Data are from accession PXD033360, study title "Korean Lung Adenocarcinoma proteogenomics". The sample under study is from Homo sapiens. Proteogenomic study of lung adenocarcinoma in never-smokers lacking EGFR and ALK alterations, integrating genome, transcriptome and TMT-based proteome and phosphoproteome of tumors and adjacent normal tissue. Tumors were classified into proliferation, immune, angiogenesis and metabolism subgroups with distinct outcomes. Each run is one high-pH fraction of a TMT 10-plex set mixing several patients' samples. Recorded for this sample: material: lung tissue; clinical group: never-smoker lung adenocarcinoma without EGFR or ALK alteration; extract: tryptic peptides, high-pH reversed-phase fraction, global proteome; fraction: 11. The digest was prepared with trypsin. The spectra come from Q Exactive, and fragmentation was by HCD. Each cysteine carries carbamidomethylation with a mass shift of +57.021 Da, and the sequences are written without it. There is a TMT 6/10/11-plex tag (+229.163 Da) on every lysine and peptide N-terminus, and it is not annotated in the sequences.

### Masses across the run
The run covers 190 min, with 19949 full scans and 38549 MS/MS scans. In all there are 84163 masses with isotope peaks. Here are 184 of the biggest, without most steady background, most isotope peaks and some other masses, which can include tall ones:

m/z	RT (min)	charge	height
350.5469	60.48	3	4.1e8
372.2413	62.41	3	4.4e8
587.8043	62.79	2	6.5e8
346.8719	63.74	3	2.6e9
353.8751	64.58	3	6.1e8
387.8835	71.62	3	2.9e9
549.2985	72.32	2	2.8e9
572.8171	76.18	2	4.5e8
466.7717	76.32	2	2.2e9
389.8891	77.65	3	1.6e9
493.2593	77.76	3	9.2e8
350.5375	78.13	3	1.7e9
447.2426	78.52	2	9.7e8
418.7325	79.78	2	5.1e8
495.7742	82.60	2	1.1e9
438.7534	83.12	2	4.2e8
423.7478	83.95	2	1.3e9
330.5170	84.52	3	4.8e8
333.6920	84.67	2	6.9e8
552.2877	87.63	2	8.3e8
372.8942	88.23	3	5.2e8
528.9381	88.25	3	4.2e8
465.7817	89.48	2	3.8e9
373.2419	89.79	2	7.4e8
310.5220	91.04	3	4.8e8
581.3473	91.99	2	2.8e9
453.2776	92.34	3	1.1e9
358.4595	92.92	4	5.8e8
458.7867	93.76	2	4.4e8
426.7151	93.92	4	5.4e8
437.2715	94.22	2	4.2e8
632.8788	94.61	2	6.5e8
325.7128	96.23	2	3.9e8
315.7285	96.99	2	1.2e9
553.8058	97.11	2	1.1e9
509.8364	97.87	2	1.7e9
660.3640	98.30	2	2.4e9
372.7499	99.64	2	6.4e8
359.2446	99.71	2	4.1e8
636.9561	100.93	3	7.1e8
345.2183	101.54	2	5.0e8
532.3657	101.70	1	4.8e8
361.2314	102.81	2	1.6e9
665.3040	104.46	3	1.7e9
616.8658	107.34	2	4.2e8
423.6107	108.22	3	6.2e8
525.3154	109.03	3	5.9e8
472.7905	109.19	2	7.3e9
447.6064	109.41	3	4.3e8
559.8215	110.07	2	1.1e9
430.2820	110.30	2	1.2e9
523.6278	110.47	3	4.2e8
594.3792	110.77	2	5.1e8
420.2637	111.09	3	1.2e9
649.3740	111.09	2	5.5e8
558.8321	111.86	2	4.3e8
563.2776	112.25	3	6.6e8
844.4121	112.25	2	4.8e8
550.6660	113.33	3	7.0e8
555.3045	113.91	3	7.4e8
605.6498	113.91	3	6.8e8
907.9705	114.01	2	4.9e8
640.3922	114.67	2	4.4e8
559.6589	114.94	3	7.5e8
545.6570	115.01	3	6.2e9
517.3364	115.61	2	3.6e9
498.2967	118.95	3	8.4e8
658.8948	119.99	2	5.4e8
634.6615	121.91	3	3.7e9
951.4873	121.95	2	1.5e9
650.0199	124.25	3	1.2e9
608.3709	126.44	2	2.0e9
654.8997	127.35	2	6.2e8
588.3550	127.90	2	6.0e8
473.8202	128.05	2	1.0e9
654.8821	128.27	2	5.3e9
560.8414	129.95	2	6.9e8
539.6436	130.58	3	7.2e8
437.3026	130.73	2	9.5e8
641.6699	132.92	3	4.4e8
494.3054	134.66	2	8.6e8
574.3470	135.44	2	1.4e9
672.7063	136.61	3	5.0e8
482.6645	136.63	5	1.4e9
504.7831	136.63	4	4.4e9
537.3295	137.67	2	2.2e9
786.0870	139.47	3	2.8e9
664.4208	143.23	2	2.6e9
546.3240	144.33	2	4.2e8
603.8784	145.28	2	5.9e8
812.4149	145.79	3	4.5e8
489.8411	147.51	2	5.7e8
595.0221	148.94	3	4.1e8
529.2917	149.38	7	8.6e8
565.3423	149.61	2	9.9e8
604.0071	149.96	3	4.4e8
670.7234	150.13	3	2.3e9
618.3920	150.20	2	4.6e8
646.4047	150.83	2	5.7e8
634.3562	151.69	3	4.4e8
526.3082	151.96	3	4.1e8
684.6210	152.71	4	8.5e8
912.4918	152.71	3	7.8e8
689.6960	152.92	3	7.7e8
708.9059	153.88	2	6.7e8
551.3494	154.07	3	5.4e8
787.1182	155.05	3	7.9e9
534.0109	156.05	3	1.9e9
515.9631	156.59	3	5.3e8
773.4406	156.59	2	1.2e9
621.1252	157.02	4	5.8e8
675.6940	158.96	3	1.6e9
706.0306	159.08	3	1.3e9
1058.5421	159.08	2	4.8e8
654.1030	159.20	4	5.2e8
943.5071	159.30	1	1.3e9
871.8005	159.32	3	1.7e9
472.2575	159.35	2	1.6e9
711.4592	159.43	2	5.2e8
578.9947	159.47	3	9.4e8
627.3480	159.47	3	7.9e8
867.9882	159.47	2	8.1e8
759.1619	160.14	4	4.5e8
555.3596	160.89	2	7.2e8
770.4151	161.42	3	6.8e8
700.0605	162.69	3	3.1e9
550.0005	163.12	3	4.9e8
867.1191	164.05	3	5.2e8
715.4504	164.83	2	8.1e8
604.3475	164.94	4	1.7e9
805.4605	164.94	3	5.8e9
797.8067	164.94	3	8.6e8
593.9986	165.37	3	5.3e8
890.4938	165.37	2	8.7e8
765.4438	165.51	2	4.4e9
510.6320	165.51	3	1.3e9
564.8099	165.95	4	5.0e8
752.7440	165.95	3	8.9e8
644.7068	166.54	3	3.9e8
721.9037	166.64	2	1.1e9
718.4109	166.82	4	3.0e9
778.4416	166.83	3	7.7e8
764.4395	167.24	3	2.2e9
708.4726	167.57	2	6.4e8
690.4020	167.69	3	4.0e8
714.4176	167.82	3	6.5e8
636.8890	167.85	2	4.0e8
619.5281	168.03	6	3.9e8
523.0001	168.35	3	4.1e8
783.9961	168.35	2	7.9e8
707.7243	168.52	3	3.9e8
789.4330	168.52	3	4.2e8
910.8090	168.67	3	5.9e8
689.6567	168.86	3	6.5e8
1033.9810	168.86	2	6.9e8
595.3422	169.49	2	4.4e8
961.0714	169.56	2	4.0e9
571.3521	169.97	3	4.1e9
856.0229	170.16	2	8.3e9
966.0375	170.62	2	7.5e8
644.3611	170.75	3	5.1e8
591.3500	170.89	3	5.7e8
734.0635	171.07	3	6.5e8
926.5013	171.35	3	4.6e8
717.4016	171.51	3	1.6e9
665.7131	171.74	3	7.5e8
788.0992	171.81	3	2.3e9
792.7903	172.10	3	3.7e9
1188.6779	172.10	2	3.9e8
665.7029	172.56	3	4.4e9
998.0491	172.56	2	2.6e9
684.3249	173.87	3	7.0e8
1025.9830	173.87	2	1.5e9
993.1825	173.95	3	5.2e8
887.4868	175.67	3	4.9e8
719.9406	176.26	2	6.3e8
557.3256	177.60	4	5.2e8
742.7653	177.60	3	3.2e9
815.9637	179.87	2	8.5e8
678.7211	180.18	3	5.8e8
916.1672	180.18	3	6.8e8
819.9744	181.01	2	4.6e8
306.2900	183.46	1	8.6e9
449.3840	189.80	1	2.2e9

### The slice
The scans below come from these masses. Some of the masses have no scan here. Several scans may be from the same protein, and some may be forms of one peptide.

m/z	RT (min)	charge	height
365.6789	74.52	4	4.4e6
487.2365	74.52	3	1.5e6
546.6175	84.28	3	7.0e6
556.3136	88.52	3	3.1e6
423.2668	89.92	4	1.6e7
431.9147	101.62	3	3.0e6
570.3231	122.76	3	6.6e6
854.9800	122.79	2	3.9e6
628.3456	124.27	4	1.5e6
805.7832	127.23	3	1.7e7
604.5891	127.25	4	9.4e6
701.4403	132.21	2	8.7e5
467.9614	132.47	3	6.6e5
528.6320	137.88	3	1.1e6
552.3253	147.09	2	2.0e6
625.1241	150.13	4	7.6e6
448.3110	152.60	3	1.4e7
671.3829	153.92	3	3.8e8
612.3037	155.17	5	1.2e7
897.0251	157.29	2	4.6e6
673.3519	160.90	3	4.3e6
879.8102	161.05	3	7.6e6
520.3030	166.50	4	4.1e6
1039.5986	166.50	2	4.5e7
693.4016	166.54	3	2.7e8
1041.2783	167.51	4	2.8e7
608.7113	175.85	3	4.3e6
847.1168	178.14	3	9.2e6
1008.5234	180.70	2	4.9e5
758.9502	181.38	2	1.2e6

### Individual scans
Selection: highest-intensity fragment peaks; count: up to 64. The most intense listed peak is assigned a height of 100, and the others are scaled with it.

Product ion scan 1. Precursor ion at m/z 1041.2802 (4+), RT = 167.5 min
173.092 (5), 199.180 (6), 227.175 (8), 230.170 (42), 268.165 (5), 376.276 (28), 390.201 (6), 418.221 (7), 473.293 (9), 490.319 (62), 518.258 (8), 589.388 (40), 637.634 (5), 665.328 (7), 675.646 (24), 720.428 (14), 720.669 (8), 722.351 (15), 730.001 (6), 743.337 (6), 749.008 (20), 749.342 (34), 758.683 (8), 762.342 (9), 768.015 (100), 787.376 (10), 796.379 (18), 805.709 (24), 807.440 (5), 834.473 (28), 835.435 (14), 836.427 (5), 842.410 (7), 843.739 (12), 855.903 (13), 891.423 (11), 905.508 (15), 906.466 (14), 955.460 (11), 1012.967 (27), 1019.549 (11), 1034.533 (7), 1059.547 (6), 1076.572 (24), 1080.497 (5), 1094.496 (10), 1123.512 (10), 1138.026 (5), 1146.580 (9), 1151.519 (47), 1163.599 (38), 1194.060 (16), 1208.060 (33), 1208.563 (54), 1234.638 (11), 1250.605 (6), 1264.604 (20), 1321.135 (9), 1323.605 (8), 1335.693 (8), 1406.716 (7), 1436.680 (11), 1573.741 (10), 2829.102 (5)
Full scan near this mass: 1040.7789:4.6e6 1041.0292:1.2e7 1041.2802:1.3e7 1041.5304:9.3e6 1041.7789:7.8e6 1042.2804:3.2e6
Leading candidate: no confident match

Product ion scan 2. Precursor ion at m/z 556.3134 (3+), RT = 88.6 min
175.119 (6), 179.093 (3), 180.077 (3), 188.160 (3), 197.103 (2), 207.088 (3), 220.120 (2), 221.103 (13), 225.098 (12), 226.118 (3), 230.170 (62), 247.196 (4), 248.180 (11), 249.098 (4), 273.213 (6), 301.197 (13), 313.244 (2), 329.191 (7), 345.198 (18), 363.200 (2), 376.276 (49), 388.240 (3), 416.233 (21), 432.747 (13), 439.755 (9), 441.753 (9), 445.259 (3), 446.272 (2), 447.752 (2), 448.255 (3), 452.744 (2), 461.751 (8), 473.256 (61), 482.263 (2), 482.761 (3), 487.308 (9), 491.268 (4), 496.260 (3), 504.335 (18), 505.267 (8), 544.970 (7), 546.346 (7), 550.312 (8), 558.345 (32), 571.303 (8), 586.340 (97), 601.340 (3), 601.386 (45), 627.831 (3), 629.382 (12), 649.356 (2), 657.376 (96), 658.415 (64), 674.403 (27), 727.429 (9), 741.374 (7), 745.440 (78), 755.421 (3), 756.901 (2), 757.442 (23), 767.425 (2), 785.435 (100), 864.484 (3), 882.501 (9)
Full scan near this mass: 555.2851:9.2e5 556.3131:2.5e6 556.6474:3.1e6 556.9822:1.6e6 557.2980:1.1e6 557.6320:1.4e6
Leading candidate: DAGLAQHSGPQK, 0.99
Source protein: FYVE, RhoGEF and PH domain-containing protein 3 (FGD3, Q5JSP0)
What each peak is: 197.103 -> internal HS-CO; 207.088 -> internal HS-H2O; 225.098 -> internal HS; 226.118 -> internal PQ; 230.170 -> cleaved tag; 301.197 -> y3++; 345.198 -> b1; 376.276 -> y1; 388.240 -> a2; 416.233 -> b2; 432.747 -> y6-H2O++; 441.753 -> y6++; 445.259 -> a3; 452.744 -> b7-H2O++; 461.751 -> b7++; 473.256 -> b3; 487.308 -> y2-NH3; 496.260 -> b8-H2O++; 504.335 -> y2; 505.267 -> b8++; 550.312 -> parent-H2O+++; 558.345 -> a4; 586.340 -> b4; 601.386 -> y3; 629.382 -> a5; 657.376 -> b5; 658.415 -> y4; 727.429 -> y5-H2O; 745.440 -> y5; 757.442 -> a6; 767.425 -> b6-H2O; 785.435 -> b6; 864.484 -> y6-H2O; 882.501 -> y6

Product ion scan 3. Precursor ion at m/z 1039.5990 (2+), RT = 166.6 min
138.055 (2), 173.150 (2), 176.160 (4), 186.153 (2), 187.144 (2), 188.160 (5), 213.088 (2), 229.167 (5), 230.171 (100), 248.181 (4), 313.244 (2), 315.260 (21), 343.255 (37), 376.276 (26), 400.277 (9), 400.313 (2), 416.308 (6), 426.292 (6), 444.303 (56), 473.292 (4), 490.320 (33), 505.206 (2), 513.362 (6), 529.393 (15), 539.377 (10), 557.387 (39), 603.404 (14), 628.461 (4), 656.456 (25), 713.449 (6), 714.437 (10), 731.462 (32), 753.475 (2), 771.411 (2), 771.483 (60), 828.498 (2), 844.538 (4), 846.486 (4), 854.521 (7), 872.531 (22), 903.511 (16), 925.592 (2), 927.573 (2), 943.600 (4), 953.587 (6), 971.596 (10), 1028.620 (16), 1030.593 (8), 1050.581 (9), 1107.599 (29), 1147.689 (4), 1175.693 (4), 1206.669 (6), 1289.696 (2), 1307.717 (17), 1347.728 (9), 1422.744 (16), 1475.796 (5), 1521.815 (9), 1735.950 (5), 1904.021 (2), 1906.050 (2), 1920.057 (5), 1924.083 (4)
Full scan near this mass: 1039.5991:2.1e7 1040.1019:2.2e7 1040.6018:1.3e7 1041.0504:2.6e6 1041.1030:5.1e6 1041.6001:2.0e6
Leading candidate: LTIVDTVGFGDQINK, 0.99
Source protein: Septin-11 (SEPTIN11, Q9NVA2)
What each peak is: 230.171 -> cleaved tag; 315.260 -> a1; 343.255 -> b1; 376.276 -> y1; 416.308 -> a2; 426.292 -> b2-H2O; 444.303 -> b2; 473.292 -> y2-NH3; 490.320 -> y2; 529.393 -> a3; 539.377 -> b3-H2O; 557.387 -> b3; 603.404 -> y3; 628.461 -> a4; 656.456 -> b4; 713.449 -> y4-H2O; 714.437 -> y4-NH3; 731.462 -> y4; 753.475 -> b5-H2O; 771.483 -> b5; 844.538 -> a6; 846.486 -> y5; 854.521 -> b6-H2O; 872.531 -> b6; 903.511 -> y6; 943.600 -> a7; 953.587 -> b7-H2O; 971.596 -> b7; 1028.620 -> b8; 1030.593 -> parent-H2O++; 1050.581 -> y7; 1107.599 -> y8; 1147.689 -> a9; 1175.693 -> b9; 1206.669 -> y9; 1289.696 -> y10-H2O; 1307.717 -> y10; 1347.728 -> b11; 1422.744 -> y11; 1475.796 -> b12; 1521.815 -> y12; 1735.950 -> y14

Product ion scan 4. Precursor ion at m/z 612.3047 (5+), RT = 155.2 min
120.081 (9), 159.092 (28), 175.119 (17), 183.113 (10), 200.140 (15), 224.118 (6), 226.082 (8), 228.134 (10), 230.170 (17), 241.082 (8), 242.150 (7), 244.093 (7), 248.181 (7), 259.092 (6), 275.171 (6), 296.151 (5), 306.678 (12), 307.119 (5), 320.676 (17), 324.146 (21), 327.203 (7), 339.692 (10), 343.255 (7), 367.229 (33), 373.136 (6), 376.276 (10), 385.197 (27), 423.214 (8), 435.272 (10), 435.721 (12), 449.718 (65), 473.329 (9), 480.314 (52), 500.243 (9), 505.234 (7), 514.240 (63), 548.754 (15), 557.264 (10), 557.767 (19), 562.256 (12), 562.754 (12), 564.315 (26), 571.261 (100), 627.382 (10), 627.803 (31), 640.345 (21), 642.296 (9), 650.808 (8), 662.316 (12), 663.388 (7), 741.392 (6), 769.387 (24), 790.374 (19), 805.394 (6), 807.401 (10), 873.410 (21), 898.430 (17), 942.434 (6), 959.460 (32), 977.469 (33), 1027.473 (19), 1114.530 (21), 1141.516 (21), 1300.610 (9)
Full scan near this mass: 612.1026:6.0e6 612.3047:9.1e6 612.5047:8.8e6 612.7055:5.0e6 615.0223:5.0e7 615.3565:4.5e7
Leading candidate: HLCEEENLLQVVWHSM[+15.9949]QDEFIR, 0.90
Source protein: Exocyst complex component 1 (EXOC1, Q9NV70)
What each peak is: 120.081 -> F immonium; 159.092 -> W immonium; 175.119 -> y1; 200.140 -> internal NL-CO; 226.082 -> internal EN-H2O; 228.134 -> internal NL; 230.170 -> cleaved tag; 241.082 -> internal EE-H2O; 242.150 -> internal LQ; 244.093 -> internal EN; 259.092 -> internal EE; 296.151 -> internal WH-CO; 320.676 -> b3++; 324.146 -> internal WH; 327.203 -> internal QVV; 367.229 -> b1; 373.136 -> internal EEN; 385.197 -> b4++; 423.214 -> internal VWH; 435.272 -> y3; 449.718 -> b5++; 480.314 -> b2; 505.234 -> b6-H2O++; 514.240 -> b6++; 562.256 -> b7-H2O++; 562.754 -> b7-NH3++; 564.315 -> y4; 571.261 -> b7++; 627.803 -> b8++; 640.345 -> b3; 662.316 -> y5-NH3; 741.392 -> a4; 769.387 -> b4; 790.374 -> y6-NH3; 807.401 -> y6; 898.430 -> b5; 977.469 -> y8-CH4SO; 1027.473 -> b6; 1114.530 -> y9-CH4SO; 1141.516 -> b7; 1300.610 -> y10-CH4SO

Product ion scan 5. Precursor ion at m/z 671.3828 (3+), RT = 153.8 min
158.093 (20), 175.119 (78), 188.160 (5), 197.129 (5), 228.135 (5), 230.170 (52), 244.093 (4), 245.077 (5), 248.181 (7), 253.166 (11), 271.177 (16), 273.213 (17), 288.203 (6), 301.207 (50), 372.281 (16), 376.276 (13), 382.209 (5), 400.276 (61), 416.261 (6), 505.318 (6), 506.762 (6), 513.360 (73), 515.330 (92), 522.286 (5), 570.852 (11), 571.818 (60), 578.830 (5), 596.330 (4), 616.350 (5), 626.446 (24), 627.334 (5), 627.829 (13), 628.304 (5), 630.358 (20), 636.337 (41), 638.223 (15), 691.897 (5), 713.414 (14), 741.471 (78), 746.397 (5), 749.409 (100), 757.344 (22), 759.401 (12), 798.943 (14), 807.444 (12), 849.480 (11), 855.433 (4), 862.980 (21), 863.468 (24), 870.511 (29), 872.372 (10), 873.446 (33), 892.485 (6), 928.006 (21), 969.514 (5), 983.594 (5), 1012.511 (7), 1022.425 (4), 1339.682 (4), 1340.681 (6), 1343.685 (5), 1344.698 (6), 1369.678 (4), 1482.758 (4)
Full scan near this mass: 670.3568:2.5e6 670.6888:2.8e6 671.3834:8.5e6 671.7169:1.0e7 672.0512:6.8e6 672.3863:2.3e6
Leading candidate: AVLIDELRNEDVQLR, 0.99
Source protein: Serine/threonine-protein phosphatase 2A 65 kDa regulatory subunit A alpha isoform (PPP2R1A, P30153) (or a close relative)
What each peak is: 158.093 -> y1-NH3; 175.119 -> y1; 228.135 -> internal VQ; 230.170 -> cleaved tag; 244.093 -> internal NE; 245.077 -> internal DE; 271.177 -> y2-NH3; 273.213 -> a1; 288.203 -> y2; 301.207 -> b1; 372.281 -> a2; 400.276 -> b2; 416.261 -> y3; 506.762 -> y8-NH3++; 513.360 -> b3; 515.330 -> y4; 571.818 -> y9++; 626.446 -> b4; 627.334 -> y10-H2O++; 627.829 -> y10-NH3++; 630.358 -> y5; 636.337 -> y10++; 691.897 -> b10++; 741.471 -> b5; 749.409 -> b11++; 759.401 -> y6; 798.943 -> b12++; 855.433 -> y7-H2O; 862.980 -> b13++; 870.511 -> b6; 873.446 -> y7; 983.594 -> b7; 1012.511 -> y8-NH3; 1369.678 -> y11-NH3; 1482.758 -> y12-NH3

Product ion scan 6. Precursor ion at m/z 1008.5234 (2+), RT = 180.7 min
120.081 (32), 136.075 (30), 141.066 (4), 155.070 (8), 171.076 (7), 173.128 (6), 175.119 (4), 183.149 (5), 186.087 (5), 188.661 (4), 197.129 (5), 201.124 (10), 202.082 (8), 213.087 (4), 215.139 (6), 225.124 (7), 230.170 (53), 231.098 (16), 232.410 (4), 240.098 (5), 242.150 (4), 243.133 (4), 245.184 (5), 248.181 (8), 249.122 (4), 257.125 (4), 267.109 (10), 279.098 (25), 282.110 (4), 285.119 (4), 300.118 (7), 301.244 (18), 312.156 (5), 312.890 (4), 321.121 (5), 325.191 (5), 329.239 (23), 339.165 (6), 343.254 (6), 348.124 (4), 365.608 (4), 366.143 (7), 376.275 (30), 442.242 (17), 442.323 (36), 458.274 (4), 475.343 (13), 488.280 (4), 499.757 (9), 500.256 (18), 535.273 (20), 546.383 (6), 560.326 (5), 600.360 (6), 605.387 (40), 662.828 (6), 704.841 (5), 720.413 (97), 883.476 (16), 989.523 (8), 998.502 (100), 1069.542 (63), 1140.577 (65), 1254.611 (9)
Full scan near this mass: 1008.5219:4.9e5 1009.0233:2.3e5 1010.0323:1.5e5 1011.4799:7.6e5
Leading candidate: VLYDYDAANSTELSLL, 0.99
Source protein: Endophilin-B1 (SH3GLB1, Q9Y371)
What each peak is: 136.075 -> Y immonium; 173.128 -> internal LS-CO; 186.087 -> internal AN; 201.124 -> internal LS; 202.082 -> internal NS; 213.087 -> internal TE-H2O; 215.139 -> internal EL-CO; 225.124 -> internal EL-H2O; 230.170 -> cleaved tag; 231.098 -> internal TE; 243.133 -> internal EL; 245.184 -> y2; 257.125 -> internal AAN; 279.098 -> internal YD; 301.244 -> a1; 329.239 -> b1; 442.323 -> b2; 605.387 -> b3; 720.413 -> b4; 883.476 -> b5; 998.502 -> b6; 1069.542 -> b7; 1140.577 -> b8; 1254.611 -> b9

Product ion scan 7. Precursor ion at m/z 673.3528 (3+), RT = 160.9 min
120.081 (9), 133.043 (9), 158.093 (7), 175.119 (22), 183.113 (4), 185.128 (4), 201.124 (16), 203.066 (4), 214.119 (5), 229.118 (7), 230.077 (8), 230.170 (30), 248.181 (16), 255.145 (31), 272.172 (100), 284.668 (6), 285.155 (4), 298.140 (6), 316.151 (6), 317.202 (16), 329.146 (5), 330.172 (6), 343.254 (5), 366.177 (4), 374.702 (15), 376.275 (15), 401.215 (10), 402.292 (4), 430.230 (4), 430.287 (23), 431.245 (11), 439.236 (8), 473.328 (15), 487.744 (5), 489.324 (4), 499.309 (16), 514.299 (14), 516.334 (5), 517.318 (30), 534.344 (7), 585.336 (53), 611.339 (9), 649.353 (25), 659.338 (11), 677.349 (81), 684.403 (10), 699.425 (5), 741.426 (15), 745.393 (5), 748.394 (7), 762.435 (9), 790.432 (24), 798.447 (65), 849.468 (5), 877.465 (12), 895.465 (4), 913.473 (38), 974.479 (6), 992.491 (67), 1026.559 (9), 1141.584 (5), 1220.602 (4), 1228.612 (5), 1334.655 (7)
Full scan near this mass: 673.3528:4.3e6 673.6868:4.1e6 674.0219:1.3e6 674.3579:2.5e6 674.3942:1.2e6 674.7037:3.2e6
Leading candidate: SLSCLSDLDGGVALEPR, 0.99
Source protein: Protein phosphatase 1 regulatory subunit 3D (PPP1R3D, O95685)
What each peak is: 133.043 -> C(cam) immonium; 158.093 -> y1-NH3; 175.119 -> y1; 183.113 -> internal LS-H2O; 185.128 -> internal AL; 201.124 -> internal LS; 203.066 -> internal SD; 214.119 -> internal GGV; 229.118 -> internal DL; 230.077 -> internal DGG; 230.170 -> cleaved tag; 255.145 -> y2-NH3; 272.172 -> y2; 285.155 -> internal GGVA; 298.140 -> internal LSD-H2O; 316.151 -> internal LSD; 317.202 -> b1; 329.146 -> internal DGGV; 401.215 -> y3; 402.292 -> a2; 430.287 -> b2; 489.324 -> a3; 499.309 -> b3-H2O; 514.299 -> y4; 517.318 -> b3; 585.336 -> y5; 649.353 -> a4; 659.338 -> b4-H2O; 677.349 -> b4; 684.403 -> y6; 741.426 -> y7; 762.435 -> a5; 790.432 -> b5; 798.447 -> y8; 849.468 -> a6; 877.465 -> b6; 895.465 -> y9-H2O; 913.473 -> y9; 974.479 -> b7-H2O; 992.491 -> b7; 1026.559 -> y10; 1141.584 -> y11; 1220.602 -> b9; 1228.612 -> y12; 1334.655 -> b11

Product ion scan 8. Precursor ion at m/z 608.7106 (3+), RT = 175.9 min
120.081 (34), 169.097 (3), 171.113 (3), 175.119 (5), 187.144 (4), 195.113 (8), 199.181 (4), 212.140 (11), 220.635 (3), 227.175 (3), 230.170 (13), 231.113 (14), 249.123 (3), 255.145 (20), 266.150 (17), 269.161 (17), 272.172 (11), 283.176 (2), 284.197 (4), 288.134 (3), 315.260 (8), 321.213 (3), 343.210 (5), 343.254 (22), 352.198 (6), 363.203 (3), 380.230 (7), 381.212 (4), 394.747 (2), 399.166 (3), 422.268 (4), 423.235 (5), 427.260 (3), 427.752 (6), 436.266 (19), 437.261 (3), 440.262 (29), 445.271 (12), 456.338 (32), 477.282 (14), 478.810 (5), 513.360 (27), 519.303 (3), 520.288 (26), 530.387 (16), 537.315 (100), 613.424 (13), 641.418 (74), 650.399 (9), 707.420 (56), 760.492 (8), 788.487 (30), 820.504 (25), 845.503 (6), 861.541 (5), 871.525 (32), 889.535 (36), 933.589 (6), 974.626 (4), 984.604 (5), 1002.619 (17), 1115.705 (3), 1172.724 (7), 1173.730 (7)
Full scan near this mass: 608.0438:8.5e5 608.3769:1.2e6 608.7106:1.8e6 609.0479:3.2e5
Leading candidate: none found

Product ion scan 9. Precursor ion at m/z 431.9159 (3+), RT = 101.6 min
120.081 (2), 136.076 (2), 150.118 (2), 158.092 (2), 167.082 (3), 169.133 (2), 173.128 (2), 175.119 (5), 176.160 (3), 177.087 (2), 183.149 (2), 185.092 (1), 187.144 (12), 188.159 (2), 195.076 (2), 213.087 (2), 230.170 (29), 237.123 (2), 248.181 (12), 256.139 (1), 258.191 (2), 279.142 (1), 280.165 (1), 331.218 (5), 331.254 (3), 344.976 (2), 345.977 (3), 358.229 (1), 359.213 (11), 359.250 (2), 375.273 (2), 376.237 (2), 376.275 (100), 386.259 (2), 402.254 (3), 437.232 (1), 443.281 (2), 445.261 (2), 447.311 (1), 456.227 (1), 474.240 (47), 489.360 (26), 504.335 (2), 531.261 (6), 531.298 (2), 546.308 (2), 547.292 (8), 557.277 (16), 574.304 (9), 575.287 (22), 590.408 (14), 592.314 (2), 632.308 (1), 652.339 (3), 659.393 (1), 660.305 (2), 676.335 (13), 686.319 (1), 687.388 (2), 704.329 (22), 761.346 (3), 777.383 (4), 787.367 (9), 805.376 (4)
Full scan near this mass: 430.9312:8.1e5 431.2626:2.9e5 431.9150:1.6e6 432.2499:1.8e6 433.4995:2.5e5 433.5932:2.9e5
Leading candidate: EDTETIK, 0.95
Source protein: Glutamine--fructose-6-phosphate aminotransferase [isomerizing] 1 (GFPT1, Q06210) (or a close relative)
What each peak is: 230.170 -> cleaved tag; 331.218 -> a1; 359.213 -> b1; 359.250 -> y1-NH3; 376.275 -> y1; 456.227 -> b2-H2O; 474.240 -> b2; 489.360 -> y2; 547.292 -> a3; 557.277 -> b3-H2O; 575.287 -> b3; 590.408 -> y3; 676.335 -> a4; 686.319 -> b4-H2O; 704.329 -> b4; 777.383 -> a5; 787.367 -> b5-H2O; 805.376 -> b5

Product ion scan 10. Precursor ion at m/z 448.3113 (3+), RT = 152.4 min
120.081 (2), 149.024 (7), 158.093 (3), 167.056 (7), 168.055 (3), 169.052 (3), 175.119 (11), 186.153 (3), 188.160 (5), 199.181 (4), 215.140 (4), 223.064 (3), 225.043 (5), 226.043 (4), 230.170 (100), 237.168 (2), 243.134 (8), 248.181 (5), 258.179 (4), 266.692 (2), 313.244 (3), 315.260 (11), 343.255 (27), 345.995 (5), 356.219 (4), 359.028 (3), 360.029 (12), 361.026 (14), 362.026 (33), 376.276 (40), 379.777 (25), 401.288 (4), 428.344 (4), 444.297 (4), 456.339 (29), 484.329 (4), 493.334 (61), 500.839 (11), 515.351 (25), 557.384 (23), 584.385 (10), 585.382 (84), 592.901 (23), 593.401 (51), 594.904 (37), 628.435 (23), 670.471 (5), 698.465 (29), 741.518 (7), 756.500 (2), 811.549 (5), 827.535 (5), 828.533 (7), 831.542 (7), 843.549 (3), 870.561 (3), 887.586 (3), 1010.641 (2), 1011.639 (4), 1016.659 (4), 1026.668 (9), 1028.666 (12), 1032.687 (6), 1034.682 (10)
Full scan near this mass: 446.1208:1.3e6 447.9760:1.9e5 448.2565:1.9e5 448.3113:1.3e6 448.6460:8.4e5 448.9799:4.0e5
Leading candidate: LLEILRK, 0.40; alternatively ILELLRK, 0.10; alternatively LIELIRK, 0.10; alternatively LLELIRK, 0.10; alternatively something unlisted, 0.30
Source protein: Endoribonuclease Dicer (DICER1, Q9UPY3) (or a close relative), if the peptide is right
What each peak is, assuming the first: 215.140 -> internal LE-CO; 230.170 -> cleaved tag; 243.134 -> internal LE; 258.179 -> y2-NH3++; 266.692 -> y2++; 315.260 -> a1; 343.255 -> b1; 356.219 -> internal LEI; 376.276 -> y1; 379.777 -> y4++; 428.344 -> a2; 444.297 -> y5++; 456.339 -> b2; 484.329 -> b6++; 500.839 -> y6++; 515.351 -> y2-NH3; 557.384 -> a3; 585.382 -> b3; 628.435 -> y3-NH3; 670.471 -> a4; 698.465 -> b4; 741.518 -> y4-NH3; 811.549 -> b5; 870.561 -> y5-NH3; 887.586 -> y5

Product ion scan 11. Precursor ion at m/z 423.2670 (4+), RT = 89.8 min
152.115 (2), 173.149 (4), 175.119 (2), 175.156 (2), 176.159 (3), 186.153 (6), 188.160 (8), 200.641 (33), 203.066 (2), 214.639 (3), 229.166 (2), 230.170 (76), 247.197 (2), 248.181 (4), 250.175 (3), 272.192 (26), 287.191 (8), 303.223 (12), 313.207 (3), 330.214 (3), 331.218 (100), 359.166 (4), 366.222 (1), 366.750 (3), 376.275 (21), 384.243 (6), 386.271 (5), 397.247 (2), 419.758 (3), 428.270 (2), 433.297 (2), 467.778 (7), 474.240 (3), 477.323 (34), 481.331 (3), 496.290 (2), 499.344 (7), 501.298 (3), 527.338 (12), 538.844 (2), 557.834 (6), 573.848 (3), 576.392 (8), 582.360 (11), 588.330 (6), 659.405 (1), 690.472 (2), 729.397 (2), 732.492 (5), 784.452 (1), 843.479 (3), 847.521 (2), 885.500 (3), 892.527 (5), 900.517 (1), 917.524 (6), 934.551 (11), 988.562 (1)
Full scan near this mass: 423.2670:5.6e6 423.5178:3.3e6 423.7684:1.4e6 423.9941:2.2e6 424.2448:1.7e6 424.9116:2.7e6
Leading candidate: RDLDDLKK, 0.65; alternatively REVDVKEK, 0.10; alternatively something unlisted, 0.25
Source protein: Sodium/potassium-transporting ATPase subunit alpha-3 (ATP1A3, P13637), if the peptide is right
What each peak is, assuming the first: 230.170 -> cleaved tag; 376.275 -> y1; 386.271 -> b1; 481.331 -> y4++; 501.298 -> b2; 538.844 -> y5++; 729.397 -> b4

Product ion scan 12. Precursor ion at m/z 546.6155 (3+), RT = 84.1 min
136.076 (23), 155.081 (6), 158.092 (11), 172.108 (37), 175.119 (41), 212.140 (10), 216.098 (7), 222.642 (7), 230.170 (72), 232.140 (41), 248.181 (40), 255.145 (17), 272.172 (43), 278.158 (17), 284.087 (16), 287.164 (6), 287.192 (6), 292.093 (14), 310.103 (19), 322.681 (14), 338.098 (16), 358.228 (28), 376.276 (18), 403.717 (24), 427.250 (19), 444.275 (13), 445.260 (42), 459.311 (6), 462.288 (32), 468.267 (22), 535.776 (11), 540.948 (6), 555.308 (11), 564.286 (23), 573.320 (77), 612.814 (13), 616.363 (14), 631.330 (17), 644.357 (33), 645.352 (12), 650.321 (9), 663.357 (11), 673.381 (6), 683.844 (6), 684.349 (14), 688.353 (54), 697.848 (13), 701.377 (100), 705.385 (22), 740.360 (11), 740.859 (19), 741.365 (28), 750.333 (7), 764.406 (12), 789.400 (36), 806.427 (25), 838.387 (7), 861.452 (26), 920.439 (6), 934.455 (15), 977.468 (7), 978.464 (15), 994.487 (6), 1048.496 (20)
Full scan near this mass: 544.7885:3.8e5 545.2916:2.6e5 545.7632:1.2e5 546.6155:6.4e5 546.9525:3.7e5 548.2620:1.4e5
Leading candidate: GASQAGMTGYGRPR, 0.99
Source protein: Transgelin (TAGLN, Q01995)
What each peak is: 136.076 -> Y immonium; 158.092 -> y1-NH3; 175.119 -> y1; 216.098 -> internal SQ; 230.170 -> cleaved tag; 255.145 -> y2-NH3; 272.172 -> y2; 287.192 -> b1; 358.228 -> b2; 403.717 -> y7++; 427.250 -> b3-H2O; 445.260 -> b3; 468.267 -> y4-NH3; 555.308 -> b4-H2O; 573.320 -> b4; 616.363 -> a5; 631.330 -> y5-NH3; 644.357 -> b5; 673.381 -> a6; 683.844 -> b12++; 684.349 -> b6-NH3; 688.353 -> y6-NH3; 701.377 -> b6; 705.385 -> y6; 789.400 -> y7-NH3; 806.427 -> y7; 920.439 -> y8-NH3; 977.468 -> y9-NH3; 994.487 -> y9; 1048.496 -> y10-NH3

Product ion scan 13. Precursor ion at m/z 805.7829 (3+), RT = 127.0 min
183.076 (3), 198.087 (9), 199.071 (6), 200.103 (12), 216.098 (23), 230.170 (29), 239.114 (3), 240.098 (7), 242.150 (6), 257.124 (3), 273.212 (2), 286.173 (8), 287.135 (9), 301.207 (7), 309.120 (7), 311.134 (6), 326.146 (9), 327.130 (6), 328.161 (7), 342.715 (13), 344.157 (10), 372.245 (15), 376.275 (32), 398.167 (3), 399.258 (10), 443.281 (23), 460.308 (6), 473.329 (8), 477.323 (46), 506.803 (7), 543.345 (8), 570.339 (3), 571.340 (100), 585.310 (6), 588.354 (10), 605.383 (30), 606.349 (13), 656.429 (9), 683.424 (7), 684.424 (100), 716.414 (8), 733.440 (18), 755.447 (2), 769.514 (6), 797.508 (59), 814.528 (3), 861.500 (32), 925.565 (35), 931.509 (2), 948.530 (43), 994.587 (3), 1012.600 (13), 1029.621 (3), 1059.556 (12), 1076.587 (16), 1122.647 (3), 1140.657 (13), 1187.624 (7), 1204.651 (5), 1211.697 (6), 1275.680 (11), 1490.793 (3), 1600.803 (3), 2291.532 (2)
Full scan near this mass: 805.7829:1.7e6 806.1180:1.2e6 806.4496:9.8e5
Leading candidate: AAAQLLQSQAQQSGAQQTK, 0.99
Source protein: Septin-11 (SEPTIN11, Q9NVA2)
What each peak is: 198.087 -> internal QS-H2O; 200.103 -> internal AQ; 216.098 -> internal QS; 230.170 -> cleaved tag; 242.150 -> internal QL; 257.124 -> internal QQ; 273.212 -> a1; 287.135 -> internal SQA; 301.207 -> b1; 326.146 -> internal QSQ-H2O; 328.161 -> internal QAQ; 344.157 -> internal QSQ; 372.245 -> b2; 376.275 -> y1; 443.281 -> b3; 477.323 -> y2; 543.345 -> a4; 571.340 -> b4; 588.354 -> y3-NH3; 605.383 -> y3; 656.429 -> a5; 684.424 -> b5; 716.414 -> y4-NH3; 733.440 -> y4; 769.514 -> a6; 797.508 -> b6; 861.500 -> y6; 925.565 -> b7; 931.509 -> y7-NH3; 948.530 -> y7; 994.587 -> b8-H2O; 1012.600 -> b8; 1059.556 -> y8-NH3; 1076.587 -> y8; 1122.647 -> b9-H2O; 1140.657 -> b9; 1187.624 -> y9-NH3; 1204.651 -> y9; 1211.697 -> b10; 1275.680 -> y10

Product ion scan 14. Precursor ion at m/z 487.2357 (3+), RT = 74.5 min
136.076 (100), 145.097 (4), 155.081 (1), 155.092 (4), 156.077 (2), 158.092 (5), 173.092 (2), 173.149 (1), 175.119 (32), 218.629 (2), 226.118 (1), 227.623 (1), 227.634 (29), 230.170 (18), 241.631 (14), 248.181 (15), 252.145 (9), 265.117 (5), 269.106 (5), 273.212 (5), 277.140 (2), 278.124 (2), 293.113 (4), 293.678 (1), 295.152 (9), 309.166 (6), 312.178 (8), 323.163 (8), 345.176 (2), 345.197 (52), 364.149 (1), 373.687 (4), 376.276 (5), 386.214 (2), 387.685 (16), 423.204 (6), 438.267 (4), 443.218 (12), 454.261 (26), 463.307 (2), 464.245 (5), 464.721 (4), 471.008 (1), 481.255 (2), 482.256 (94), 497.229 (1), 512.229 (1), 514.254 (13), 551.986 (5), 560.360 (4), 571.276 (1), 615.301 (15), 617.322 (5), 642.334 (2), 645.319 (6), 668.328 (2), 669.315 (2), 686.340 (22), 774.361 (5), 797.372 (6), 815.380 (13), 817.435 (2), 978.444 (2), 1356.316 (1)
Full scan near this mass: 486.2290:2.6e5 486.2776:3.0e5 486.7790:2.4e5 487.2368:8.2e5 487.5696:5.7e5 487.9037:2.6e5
Leading candidate: DHYEATAMHR, 0.99
Source protein: 26S proteasome non-ATPase regulatory subunit 10 (PSMD10, O75832)
What each peak is: 136.076 -> Y immonium; 145.097 -> internal AT-CO; 155.081 -> internal AT-H2O; 158.092 -> y1-NH3; 173.092 -> internal AT; 175.119 -> y1; 230.170 -> cleaved tag; 241.631 -> b2++; 265.117 -> internal YE-CO; 269.106 -> internal MH; 293.113 -> internal YE; 295.152 -> y2-NH3; 312.178 -> y2; 323.163 -> b3++; 345.197 -> b1; 364.149 -> internal YEA; 387.685 -> b4++; 423.204 -> b5++; 443.218 -> y3; 454.261 -> a2; 464.245 -> b2-H2O; 464.721 -> b6-H2O++; 482.256 -> b2; 497.229 -> y4-NH3; 514.254 -> y4; 615.301 -> y5; 617.322 -> a3; 645.319 -> b3; 668.328 -> y6-H2O; 669.315 -> y6-NH3; 686.340 -> y6; 774.361 -> b4; 797.372 -> y7-H2O; 815.380 -> y7; 978.444 -> y8

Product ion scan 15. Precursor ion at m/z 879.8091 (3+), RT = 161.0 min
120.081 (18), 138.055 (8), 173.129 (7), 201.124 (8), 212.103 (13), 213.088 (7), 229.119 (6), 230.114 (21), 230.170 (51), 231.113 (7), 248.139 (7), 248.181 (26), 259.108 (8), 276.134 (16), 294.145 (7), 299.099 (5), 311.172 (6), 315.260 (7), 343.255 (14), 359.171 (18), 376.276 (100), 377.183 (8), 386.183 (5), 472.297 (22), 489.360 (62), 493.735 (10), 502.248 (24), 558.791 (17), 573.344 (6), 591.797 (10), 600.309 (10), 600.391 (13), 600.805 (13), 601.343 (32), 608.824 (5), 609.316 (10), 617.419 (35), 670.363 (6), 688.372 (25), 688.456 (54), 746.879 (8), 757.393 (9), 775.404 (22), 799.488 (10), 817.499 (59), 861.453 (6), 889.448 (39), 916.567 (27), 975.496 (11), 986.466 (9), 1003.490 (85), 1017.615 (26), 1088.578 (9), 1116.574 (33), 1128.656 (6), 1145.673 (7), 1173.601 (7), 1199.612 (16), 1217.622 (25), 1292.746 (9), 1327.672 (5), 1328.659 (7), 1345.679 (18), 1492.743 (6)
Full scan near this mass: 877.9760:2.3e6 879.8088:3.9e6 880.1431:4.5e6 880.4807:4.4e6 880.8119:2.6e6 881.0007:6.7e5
Leading candidate: LEESSNNLTQFQTVEAQLK, 0.99
Source protein: Dystonin (DST, Q03001)
What each peak is: 120.081 -> F immonium; 173.129 -> internal TV-CO; 201.124 -> internal TV; 212.103 -> internal TQ-H2O; 229.119 -> internal VE; 230.114 -> internal TQ; 230.170 -> cleaved tag; 248.139 -> internal QF-CO; 276.134 -> internal QF; 315.260 -> a1; 343.255 -> b1; 359.171 -> internal TQF-H2O; 376.276 -> y1; 377.183 -> internal TQF; 472.297 -> b2; 489.360 -> y2; 573.344 -> y8++; 600.391 -> y3-NH3; 601.343 -> b3; 617.419 -> y3; 670.363 -> b4-H2O; 688.372 -> b4; 688.456 -> y4; 757.393 -> b5-H2O; 775.404 -> b5; 799.488 -> y5-H2O; 817.499 -> y5; 861.453 -> a6; 889.448 -> b6; 916.567 -> y6; 975.496 -> a7; 986.466 -> b7-NH3; 1003.490 -> b7; 1017.615 -> y7; 1088.578 -> a8; 1116.574 -> b8; 1128.656 -> y8-NH3; 1145.673 -> y8; 1199.612 -> b9-H2O; 1217.622 -> b9; 1292.746 -> y9; 1327.672 -> b10-H2O; 1328.659 -> b10-NH3; 1345.679 -> b10; 1492.743 -> b11

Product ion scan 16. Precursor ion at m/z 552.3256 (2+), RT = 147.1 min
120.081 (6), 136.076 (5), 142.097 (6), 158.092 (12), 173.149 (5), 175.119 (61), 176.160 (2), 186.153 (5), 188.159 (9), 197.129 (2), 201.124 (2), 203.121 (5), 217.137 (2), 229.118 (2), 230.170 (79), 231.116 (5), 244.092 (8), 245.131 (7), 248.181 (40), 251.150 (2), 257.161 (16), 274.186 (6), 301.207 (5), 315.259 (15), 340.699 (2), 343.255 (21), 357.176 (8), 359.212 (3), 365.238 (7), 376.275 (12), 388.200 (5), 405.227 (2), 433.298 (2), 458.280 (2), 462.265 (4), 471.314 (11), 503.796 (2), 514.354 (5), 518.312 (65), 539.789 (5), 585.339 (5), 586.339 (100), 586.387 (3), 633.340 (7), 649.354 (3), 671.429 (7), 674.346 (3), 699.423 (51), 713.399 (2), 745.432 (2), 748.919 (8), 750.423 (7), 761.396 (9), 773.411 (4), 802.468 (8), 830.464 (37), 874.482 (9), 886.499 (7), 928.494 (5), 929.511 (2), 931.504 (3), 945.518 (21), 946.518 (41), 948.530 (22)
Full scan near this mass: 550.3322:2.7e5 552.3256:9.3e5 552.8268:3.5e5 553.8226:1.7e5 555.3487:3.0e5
Leading candidate: LQDLMVR, 0.99
Source protein: Aspartyl aminopeptidase (DNPEP, Q9ULA0)
What each peak is: 158.092 -> y1-NH3; 175.119 -> y1; 201.124 -> internal DL-CO; 203.121 -> internal MV-CO; 217.137 -> internal LM-CO; 229.118 -> internal DL; 230.170 -> cleaved tag; 231.116 -> internal MV; 244.092 -> internal QD; 245.131 -> internal LM; 257.161 -> y2-NH3; 274.186 -> y2; 315.259 -> a1; 343.255 -> b1; 357.176 -> internal QDL; 388.200 -> y3-NH3; 405.227 -> y3; 471.314 -> b2; 518.312 -> y4; 586.339 -> b3; 633.340 -> y5; 671.429 -> a4; 699.423 -> b4; 761.396 -> y6; 802.468 -> a5; 830.464 -> b5

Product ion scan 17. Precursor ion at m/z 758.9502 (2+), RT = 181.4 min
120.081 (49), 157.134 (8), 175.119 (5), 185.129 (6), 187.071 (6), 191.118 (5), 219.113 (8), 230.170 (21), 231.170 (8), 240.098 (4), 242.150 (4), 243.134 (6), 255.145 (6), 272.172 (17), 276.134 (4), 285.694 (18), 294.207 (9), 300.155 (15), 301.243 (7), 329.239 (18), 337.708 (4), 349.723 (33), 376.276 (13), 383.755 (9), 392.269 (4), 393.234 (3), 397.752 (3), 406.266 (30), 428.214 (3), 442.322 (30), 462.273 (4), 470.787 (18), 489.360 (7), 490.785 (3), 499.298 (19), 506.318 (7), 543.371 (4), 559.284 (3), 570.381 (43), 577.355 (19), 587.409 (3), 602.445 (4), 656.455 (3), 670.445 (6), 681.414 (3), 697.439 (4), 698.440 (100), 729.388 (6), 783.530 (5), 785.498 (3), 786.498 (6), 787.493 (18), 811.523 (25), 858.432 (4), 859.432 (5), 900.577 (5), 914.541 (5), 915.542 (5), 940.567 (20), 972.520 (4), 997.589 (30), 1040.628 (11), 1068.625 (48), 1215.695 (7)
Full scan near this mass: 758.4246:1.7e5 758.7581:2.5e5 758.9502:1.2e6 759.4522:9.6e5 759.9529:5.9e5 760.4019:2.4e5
Leading candidate: VIQQLEGAFALV, 0.99
Source protein: Glutamine--fructose-6-phosphate aminotransferase [isomerizing] 1 (GFPT1, Q06210) (or a close relative)
What each peak is: 120.081 -> F immonium; 157.134 -> internal AL-CO; 185.129 -> internal AL; 187.071 -> internal EG; 191.118 -> internal AF-CO; 219.113 -> internal AF; 230.170 -> cleaved tag; 231.170 -> y2; 242.150 -> internal IQ; 243.134 -> internal LE; 276.134 -> internal GAF; 300.155 -> internal LEG; 301.243 -> a1; 329.239 -> b1; 428.214 -> internal QLEG; 442.322 -> b2; 570.381 -> b3; 670.445 -> a4; 681.414 -> b4-NH3; 698.440 -> b4; 783.530 -> a5; 811.523 -> b5; 940.567 -> b6; 997.589 -> b7; 1040.628 -> a8; 1068.625 -> b8; 1215.695 -> b9

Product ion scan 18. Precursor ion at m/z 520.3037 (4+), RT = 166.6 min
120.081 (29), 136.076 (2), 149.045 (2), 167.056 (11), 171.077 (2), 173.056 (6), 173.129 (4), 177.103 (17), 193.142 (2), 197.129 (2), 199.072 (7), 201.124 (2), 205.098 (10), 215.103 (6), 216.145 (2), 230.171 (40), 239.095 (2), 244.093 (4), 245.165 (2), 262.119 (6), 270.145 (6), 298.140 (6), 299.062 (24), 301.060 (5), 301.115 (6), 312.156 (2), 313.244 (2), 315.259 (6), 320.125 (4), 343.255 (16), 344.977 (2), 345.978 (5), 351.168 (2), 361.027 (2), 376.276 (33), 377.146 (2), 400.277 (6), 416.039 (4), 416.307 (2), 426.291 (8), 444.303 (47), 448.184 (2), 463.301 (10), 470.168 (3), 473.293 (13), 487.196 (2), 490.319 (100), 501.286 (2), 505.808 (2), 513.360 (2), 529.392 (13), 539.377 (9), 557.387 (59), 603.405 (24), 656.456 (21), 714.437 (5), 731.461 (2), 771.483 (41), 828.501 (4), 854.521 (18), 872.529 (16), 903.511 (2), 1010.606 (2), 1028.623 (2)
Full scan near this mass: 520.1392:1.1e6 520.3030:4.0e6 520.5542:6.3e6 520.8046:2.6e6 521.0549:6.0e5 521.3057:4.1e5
Same neutral mass as scan 3, at another charge and at about the same time. Shared peaks include scan 3's b5, b6, b8, y1, y2, y3, y4 and y6.
Leading candidate: LTIVDTVGFGDQINK, 0.99
Source protein: Septin-11 (SEPTIN11, Q9NVA2)
What each peak is: 120.081 -> F immonium; 173.056 -> internal GD; 173.129 -> internal TV-CO; 177.103 -> internal GF-CO; 201.124 -> internal TV; 205.098 -> internal GF; 215.103 -> internal VD; 230.171 -> cleaved tag; 244.093 -> internal DQ; 262.119 -> internal GFG; 301.115 -> internal GDQ; 315.259 -> a1; 320.125 -> internal FGD; 343.255 -> b1; 376.276 -> y1; 377.146 -> internal GFGD; 416.307 -> a2; 426.291 -> b2-H2O; 444.303 -> b2; 448.184 -> internal FGDQ; 473.293 -> y2-NH3; 490.319 -> y2; 529.392 -> a3; 539.377 -> b3-H2O; 557.387 -> b3; 603.405 -> y3; 656.456 -> b4; 714.437 -> y4-NH3; 731.461 -> y4; 771.483 -> b5; 854.521 -> b6-H2O; 872.529 -> b6; 903.511 -> y6; 1010.606 -> b8-H2O; 1028.623 -> b8

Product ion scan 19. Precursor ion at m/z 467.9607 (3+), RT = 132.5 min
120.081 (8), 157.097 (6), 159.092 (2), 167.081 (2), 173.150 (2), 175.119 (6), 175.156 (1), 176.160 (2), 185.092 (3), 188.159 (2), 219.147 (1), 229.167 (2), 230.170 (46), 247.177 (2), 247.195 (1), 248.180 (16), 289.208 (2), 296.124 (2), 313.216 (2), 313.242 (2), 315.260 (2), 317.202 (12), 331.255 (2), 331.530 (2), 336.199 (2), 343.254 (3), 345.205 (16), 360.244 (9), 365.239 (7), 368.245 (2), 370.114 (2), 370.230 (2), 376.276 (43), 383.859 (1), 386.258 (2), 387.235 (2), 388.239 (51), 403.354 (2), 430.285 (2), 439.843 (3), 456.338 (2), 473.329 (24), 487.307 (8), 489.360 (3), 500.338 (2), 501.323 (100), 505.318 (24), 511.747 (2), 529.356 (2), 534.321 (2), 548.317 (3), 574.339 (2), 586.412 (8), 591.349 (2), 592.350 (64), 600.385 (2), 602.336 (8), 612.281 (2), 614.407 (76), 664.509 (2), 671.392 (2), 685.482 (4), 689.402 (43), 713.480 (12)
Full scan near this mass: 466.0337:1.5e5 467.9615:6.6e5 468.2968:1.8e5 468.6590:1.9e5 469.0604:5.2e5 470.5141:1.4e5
Leading candidate: SAILVPSEK, 0.99
Source protein: Microtubule-associated protein 2 (MAP2, P11137)
What each peak is: 157.097 -> internal PS-CO; 167.081 -> internal PS-H2O; 185.092 -> internal PS; 230.170 -> cleaved tag; 289.208 -> a1; 317.202 -> b1; 336.199 -> y4-H2O++; 345.205 -> y4++; 360.244 -> a2; 370.230 -> b2-H2O; 376.276 -> y1; 388.239 -> b2; 473.329 -> a3; 487.307 -> y2-H2O; 501.323 -> b3; 505.318 -> y2; 574.339 -> y3-H2O; 586.412 -> a4; 592.350 -> y3; 614.407 -> b4; 671.392 -> y4-H2O; 685.482 -> a5; 689.402 -> y4; 713.480 -> b5

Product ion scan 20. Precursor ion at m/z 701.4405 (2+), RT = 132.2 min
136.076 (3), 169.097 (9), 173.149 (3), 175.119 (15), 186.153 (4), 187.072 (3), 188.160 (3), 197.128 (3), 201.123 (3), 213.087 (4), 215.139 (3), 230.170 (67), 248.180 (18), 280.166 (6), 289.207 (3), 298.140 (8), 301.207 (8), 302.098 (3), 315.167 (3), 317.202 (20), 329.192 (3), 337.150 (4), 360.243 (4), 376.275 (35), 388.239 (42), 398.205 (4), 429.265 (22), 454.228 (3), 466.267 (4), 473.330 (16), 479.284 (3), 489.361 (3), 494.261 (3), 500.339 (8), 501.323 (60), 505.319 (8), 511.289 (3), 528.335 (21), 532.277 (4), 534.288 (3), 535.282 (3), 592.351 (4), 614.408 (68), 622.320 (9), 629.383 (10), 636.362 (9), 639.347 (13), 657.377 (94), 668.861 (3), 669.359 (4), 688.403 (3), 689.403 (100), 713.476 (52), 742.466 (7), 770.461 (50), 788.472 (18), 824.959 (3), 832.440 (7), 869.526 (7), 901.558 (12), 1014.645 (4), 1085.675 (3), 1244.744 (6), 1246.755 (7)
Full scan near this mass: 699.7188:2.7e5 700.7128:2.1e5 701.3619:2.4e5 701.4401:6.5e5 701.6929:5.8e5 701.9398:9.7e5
Same neutral mass as scan 19, in a different charge state and at about the same time. Recurring here: that scan's b2, b3, b4, b5, y1, y2, y3 and y4.
Leading candidate: SAILVPSEK, 0.99
Source protein: Microtubule-associated protein 2 (MAP2, P11137)
What each peak is: 197.128 -> internal VP; 230.170 -> cleaved tag; 289.207 -> a1; 317.202 -> b1; 360.243 -> a2; 376.275 -> y1; 388.239 -> b2; 473.330 -> a3; 501.323 -> b3; 505.319 -> y2; 592.351 -> y3; 614.408 -> b4; 689.403 -> y4; 713.476 -> b5; 770.461 -> y5-H2O; 788.472 -> y5; 901.558 -> y6; 1014.645 -> y7; 1085.675 -> y8

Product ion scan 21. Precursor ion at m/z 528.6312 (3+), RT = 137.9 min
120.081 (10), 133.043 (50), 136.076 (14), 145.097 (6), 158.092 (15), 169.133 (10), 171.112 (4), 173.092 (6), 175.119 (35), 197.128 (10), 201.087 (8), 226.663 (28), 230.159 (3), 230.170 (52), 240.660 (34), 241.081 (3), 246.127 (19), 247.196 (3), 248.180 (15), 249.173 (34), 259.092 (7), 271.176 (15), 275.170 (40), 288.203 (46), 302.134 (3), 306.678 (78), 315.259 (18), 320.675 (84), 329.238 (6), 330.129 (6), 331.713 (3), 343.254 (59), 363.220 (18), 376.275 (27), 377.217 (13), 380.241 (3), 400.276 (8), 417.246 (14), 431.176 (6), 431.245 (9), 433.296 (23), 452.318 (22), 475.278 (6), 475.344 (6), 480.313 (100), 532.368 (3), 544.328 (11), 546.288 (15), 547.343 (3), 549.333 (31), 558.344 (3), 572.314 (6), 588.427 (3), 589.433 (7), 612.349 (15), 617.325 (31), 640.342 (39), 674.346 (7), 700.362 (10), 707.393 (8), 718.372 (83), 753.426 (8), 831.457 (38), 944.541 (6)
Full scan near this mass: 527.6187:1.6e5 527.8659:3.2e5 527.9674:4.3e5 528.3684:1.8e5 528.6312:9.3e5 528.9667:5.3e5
Leading candidate: LHCLLTAEELR, 0.99
Source protein: Endoribonuclease Dicer (DICER1, Q9UPY3)
What each peak is: 133.043 -> C(cam) immonium; 145.097 -> internal TA-CO; 158.092 -> y1-NH3; 173.092 -> internal TA; 175.119 -> y1; 201.087 -> internal AE; 230.170 -> cleaved tag; 240.660 -> b2++; 241.081 -> internal EE-H2O; 259.092 -> internal EE; 271.176 -> y2-NH3; 288.203 -> y2; 302.134 -> internal TAE; 315.259 -> a1; 320.675 -> b3++; 330.129 -> internal AEE; 343.254 -> b1; 377.217 -> b4++; 417.246 -> y3; 431.176 -> internal TAEE; 452.318 -> a2; 475.278 -> b6-H2O++; 480.313 -> b2; 546.288 -> y4; 612.349 -> a3; 617.325 -> y5; 640.342 -> b3; 700.362 -> y6-H2O; 718.372 -> y6; 753.426 -> b4; 831.457 -> y7; 944.541 -> y8

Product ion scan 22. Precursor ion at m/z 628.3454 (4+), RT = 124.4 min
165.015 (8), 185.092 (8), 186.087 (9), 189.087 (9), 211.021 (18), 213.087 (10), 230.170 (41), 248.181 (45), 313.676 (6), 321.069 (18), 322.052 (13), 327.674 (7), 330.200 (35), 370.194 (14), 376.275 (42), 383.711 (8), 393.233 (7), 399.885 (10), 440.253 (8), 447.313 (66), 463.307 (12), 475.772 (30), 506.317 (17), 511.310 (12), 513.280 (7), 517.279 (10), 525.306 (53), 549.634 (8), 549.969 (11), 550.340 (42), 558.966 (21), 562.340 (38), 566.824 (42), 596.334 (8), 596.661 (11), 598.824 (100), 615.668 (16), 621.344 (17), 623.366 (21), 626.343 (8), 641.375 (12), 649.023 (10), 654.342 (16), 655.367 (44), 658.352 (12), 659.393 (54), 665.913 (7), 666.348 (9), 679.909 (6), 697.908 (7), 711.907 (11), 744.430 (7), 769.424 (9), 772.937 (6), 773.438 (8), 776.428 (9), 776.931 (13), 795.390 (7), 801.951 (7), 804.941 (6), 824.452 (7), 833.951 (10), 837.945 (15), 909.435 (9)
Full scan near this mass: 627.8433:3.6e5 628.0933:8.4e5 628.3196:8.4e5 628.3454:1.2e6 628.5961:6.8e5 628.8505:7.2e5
Leading candidate: NRHEIAVM[+15.9949]LLEGGANPDAK selected as M+1, 0.99
Source protein: 26S proteasome non-ATPase regulatory subunit 10 (PSMD10, O75832)
What each peak is: 185.092 -> internal PD-CO; 186.087 -> internal AN; 213.087 -> internal PD; 230.170 -> cleaved tag; 330.200 -> y4++; 376.275 -> y1; 383.711 -> b4++; 440.253 -> b5++; 447.313 -> y2; 475.772 -> b6++; 525.306 -> b7++; 562.340 -> y3; 598.824 -> b8++; 655.367 -> b9++; 659.393 -> y4; 711.907 -> b10++; 773.438 -> y5; 776.428 -> b11++; 776.931 -> b11++ 13C; 804.941 -> b12++; 824.452 -> b13-H2O++

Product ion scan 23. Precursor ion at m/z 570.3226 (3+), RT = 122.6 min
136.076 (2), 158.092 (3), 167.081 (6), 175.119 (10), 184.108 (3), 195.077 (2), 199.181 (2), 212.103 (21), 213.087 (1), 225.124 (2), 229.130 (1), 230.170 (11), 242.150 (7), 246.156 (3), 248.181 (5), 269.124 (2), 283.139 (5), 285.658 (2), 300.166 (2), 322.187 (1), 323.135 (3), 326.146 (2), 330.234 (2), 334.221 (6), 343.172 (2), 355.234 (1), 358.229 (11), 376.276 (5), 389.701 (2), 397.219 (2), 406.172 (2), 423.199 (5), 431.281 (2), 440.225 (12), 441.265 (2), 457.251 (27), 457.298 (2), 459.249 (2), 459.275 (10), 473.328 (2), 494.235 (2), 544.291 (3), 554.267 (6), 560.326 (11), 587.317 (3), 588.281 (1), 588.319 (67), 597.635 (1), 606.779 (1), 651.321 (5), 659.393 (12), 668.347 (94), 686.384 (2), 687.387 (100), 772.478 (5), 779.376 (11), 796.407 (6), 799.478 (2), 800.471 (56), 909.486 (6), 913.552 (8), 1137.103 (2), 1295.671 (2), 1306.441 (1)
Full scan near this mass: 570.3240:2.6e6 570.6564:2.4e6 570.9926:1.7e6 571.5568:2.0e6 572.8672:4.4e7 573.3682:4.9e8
Leading candidate: QTEVLLQPNPNAR, 0.99
Source protein: Endophilin-B1 (SH3GLB1, Q9Y371)
What each peak is: 158.092 -> y1-NH3; 175.119 -> y1; 184.108 -> internal PN-CO; 212.103 -> internal PN; 229.130 -> y4++; 230.170 -> cleaved tag; 242.150 -> internal LQ; 246.156 -> y2; 283.139 -> internal PNA; 326.146 -> internal NPN; 330.234 -> a1; 343.172 -> y3-NH3; 355.234 -> internal LLQ; 358.229 -> b1; 423.199 -> internal PNPN; 431.281 -> a2; 440.225 -> y4-NH3; 441.265 -> b2-H2O; 457.251 -> y4; 459.275 -> b2; 494.235 -> internal PNPNA; 554.267 -> y5-NH3; 560.326 -> a3; 588.319 -> b3; 651.321 -> y6-NH3; 659.393 -> a4; 668.347 -> y6; 687.387 -> b4; 772.478 -> a5; 779.376 -> y7-NH3; 796.407 -> y7; 800.471 -> b5; 909.486 -> y8; 913.552 -> b6

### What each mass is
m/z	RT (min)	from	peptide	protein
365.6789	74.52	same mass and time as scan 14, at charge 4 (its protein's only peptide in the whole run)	DHYEATAMHR	PSMD10 (rests on one peptide)
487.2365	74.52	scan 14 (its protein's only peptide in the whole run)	DHYEATAMHR	PSMD10 (rests on one peptide)
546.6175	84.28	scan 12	GASQAGMTGYGRPR	TAGLN
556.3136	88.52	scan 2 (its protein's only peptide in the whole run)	DAGLAQHSGPQK	FGD3 (rests on one peptide)
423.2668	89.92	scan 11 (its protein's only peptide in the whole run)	RDLDDLKK (uncertain)	ATP1A3, if the peptide is right (rests on one peptide)
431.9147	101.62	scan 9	EDTETIK	GFPT1 (or a close relative)
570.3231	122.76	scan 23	QTEVLLQPNPNAR	SH3GLB1
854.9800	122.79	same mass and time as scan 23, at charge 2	QTEVLLQPNPNAR	SH3GLB1
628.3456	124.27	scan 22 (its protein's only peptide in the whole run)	NRHEIAVM[+15.9949]LLEGGANPDAK selected as M+1	PSMD10 (rests on one peptide)
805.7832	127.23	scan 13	AAAQLLQSQAQQSGAQQTK	SEPTIN11
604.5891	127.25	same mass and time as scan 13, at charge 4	AAAQLLQSQAQQSGAQQTK	SEPTIN11
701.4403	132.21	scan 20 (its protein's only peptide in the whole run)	SAILVPSEK	MAP2 (rests on one peptide)
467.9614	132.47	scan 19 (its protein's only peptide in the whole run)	SAILVPSEK	MAP2 (rests on one peptide)
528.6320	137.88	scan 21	LHCLLTAEELR	DICER1
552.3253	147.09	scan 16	LQDLMVR	DNPEP
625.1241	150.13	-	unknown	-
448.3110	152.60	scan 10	LLEILRK (only a guess)	DICER1 (or a close relative), if the peptide is right
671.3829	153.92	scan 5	AVLIDELRNEDVQLR	PPP2R1A (or a close relative)
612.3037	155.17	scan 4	HLCEEENLLQVVWHSM[+15.9949]QDEFIR	EXOC1
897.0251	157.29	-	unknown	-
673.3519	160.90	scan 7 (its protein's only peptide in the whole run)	SLSCLSDLDGGVALEPR	PPP1R3D (rests on one peptide)
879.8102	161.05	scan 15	LEESSNNLTQFQTVEAQLK	DST
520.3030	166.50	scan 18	LTIVDTVGFGDQINK	SEPTIN11
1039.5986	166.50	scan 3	LTIVDTVGFGDQINK	SEPTIN11
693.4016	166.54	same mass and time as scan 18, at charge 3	LTIVDTVGFGDQINK	SEPTIN11
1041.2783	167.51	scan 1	unknown	-
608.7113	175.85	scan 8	unknown	-
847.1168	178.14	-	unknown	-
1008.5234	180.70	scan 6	VLYDYDAANSTELSLL	SH3GLB1
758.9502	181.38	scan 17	VIQQLEGAFALV	GFPT1 (or a close relative)

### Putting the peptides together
- Scans 3, 13 and 18: 2 peptides of Septin-11 (SEPTIN11, Q9NVA2). These scans cover residues 96-110 and 400-418 of its 429 residues.
- Scans 6 and 23: 2 peptides of Endophilin-B1 (SH3GLB1, Q9Y371). These scans cover residues 62-74 and 312-327 of its 365 residues.
- Scans 9 and 17: 2 peptides of Glutamine--fructose-6-phosphate aminotransferase [isomerizing] 1 (GFPT1, Q06210). These scans cover residues 177-188 and 641-647 of its 699 residues. Each could also come from a close relative.
- Scans 14 and 22: 2 peptides of 26S proteasome non-ATPase regulatory subunit 10 (PSMD10, O75832). These scans cover residues 117-145 of its 226 residues.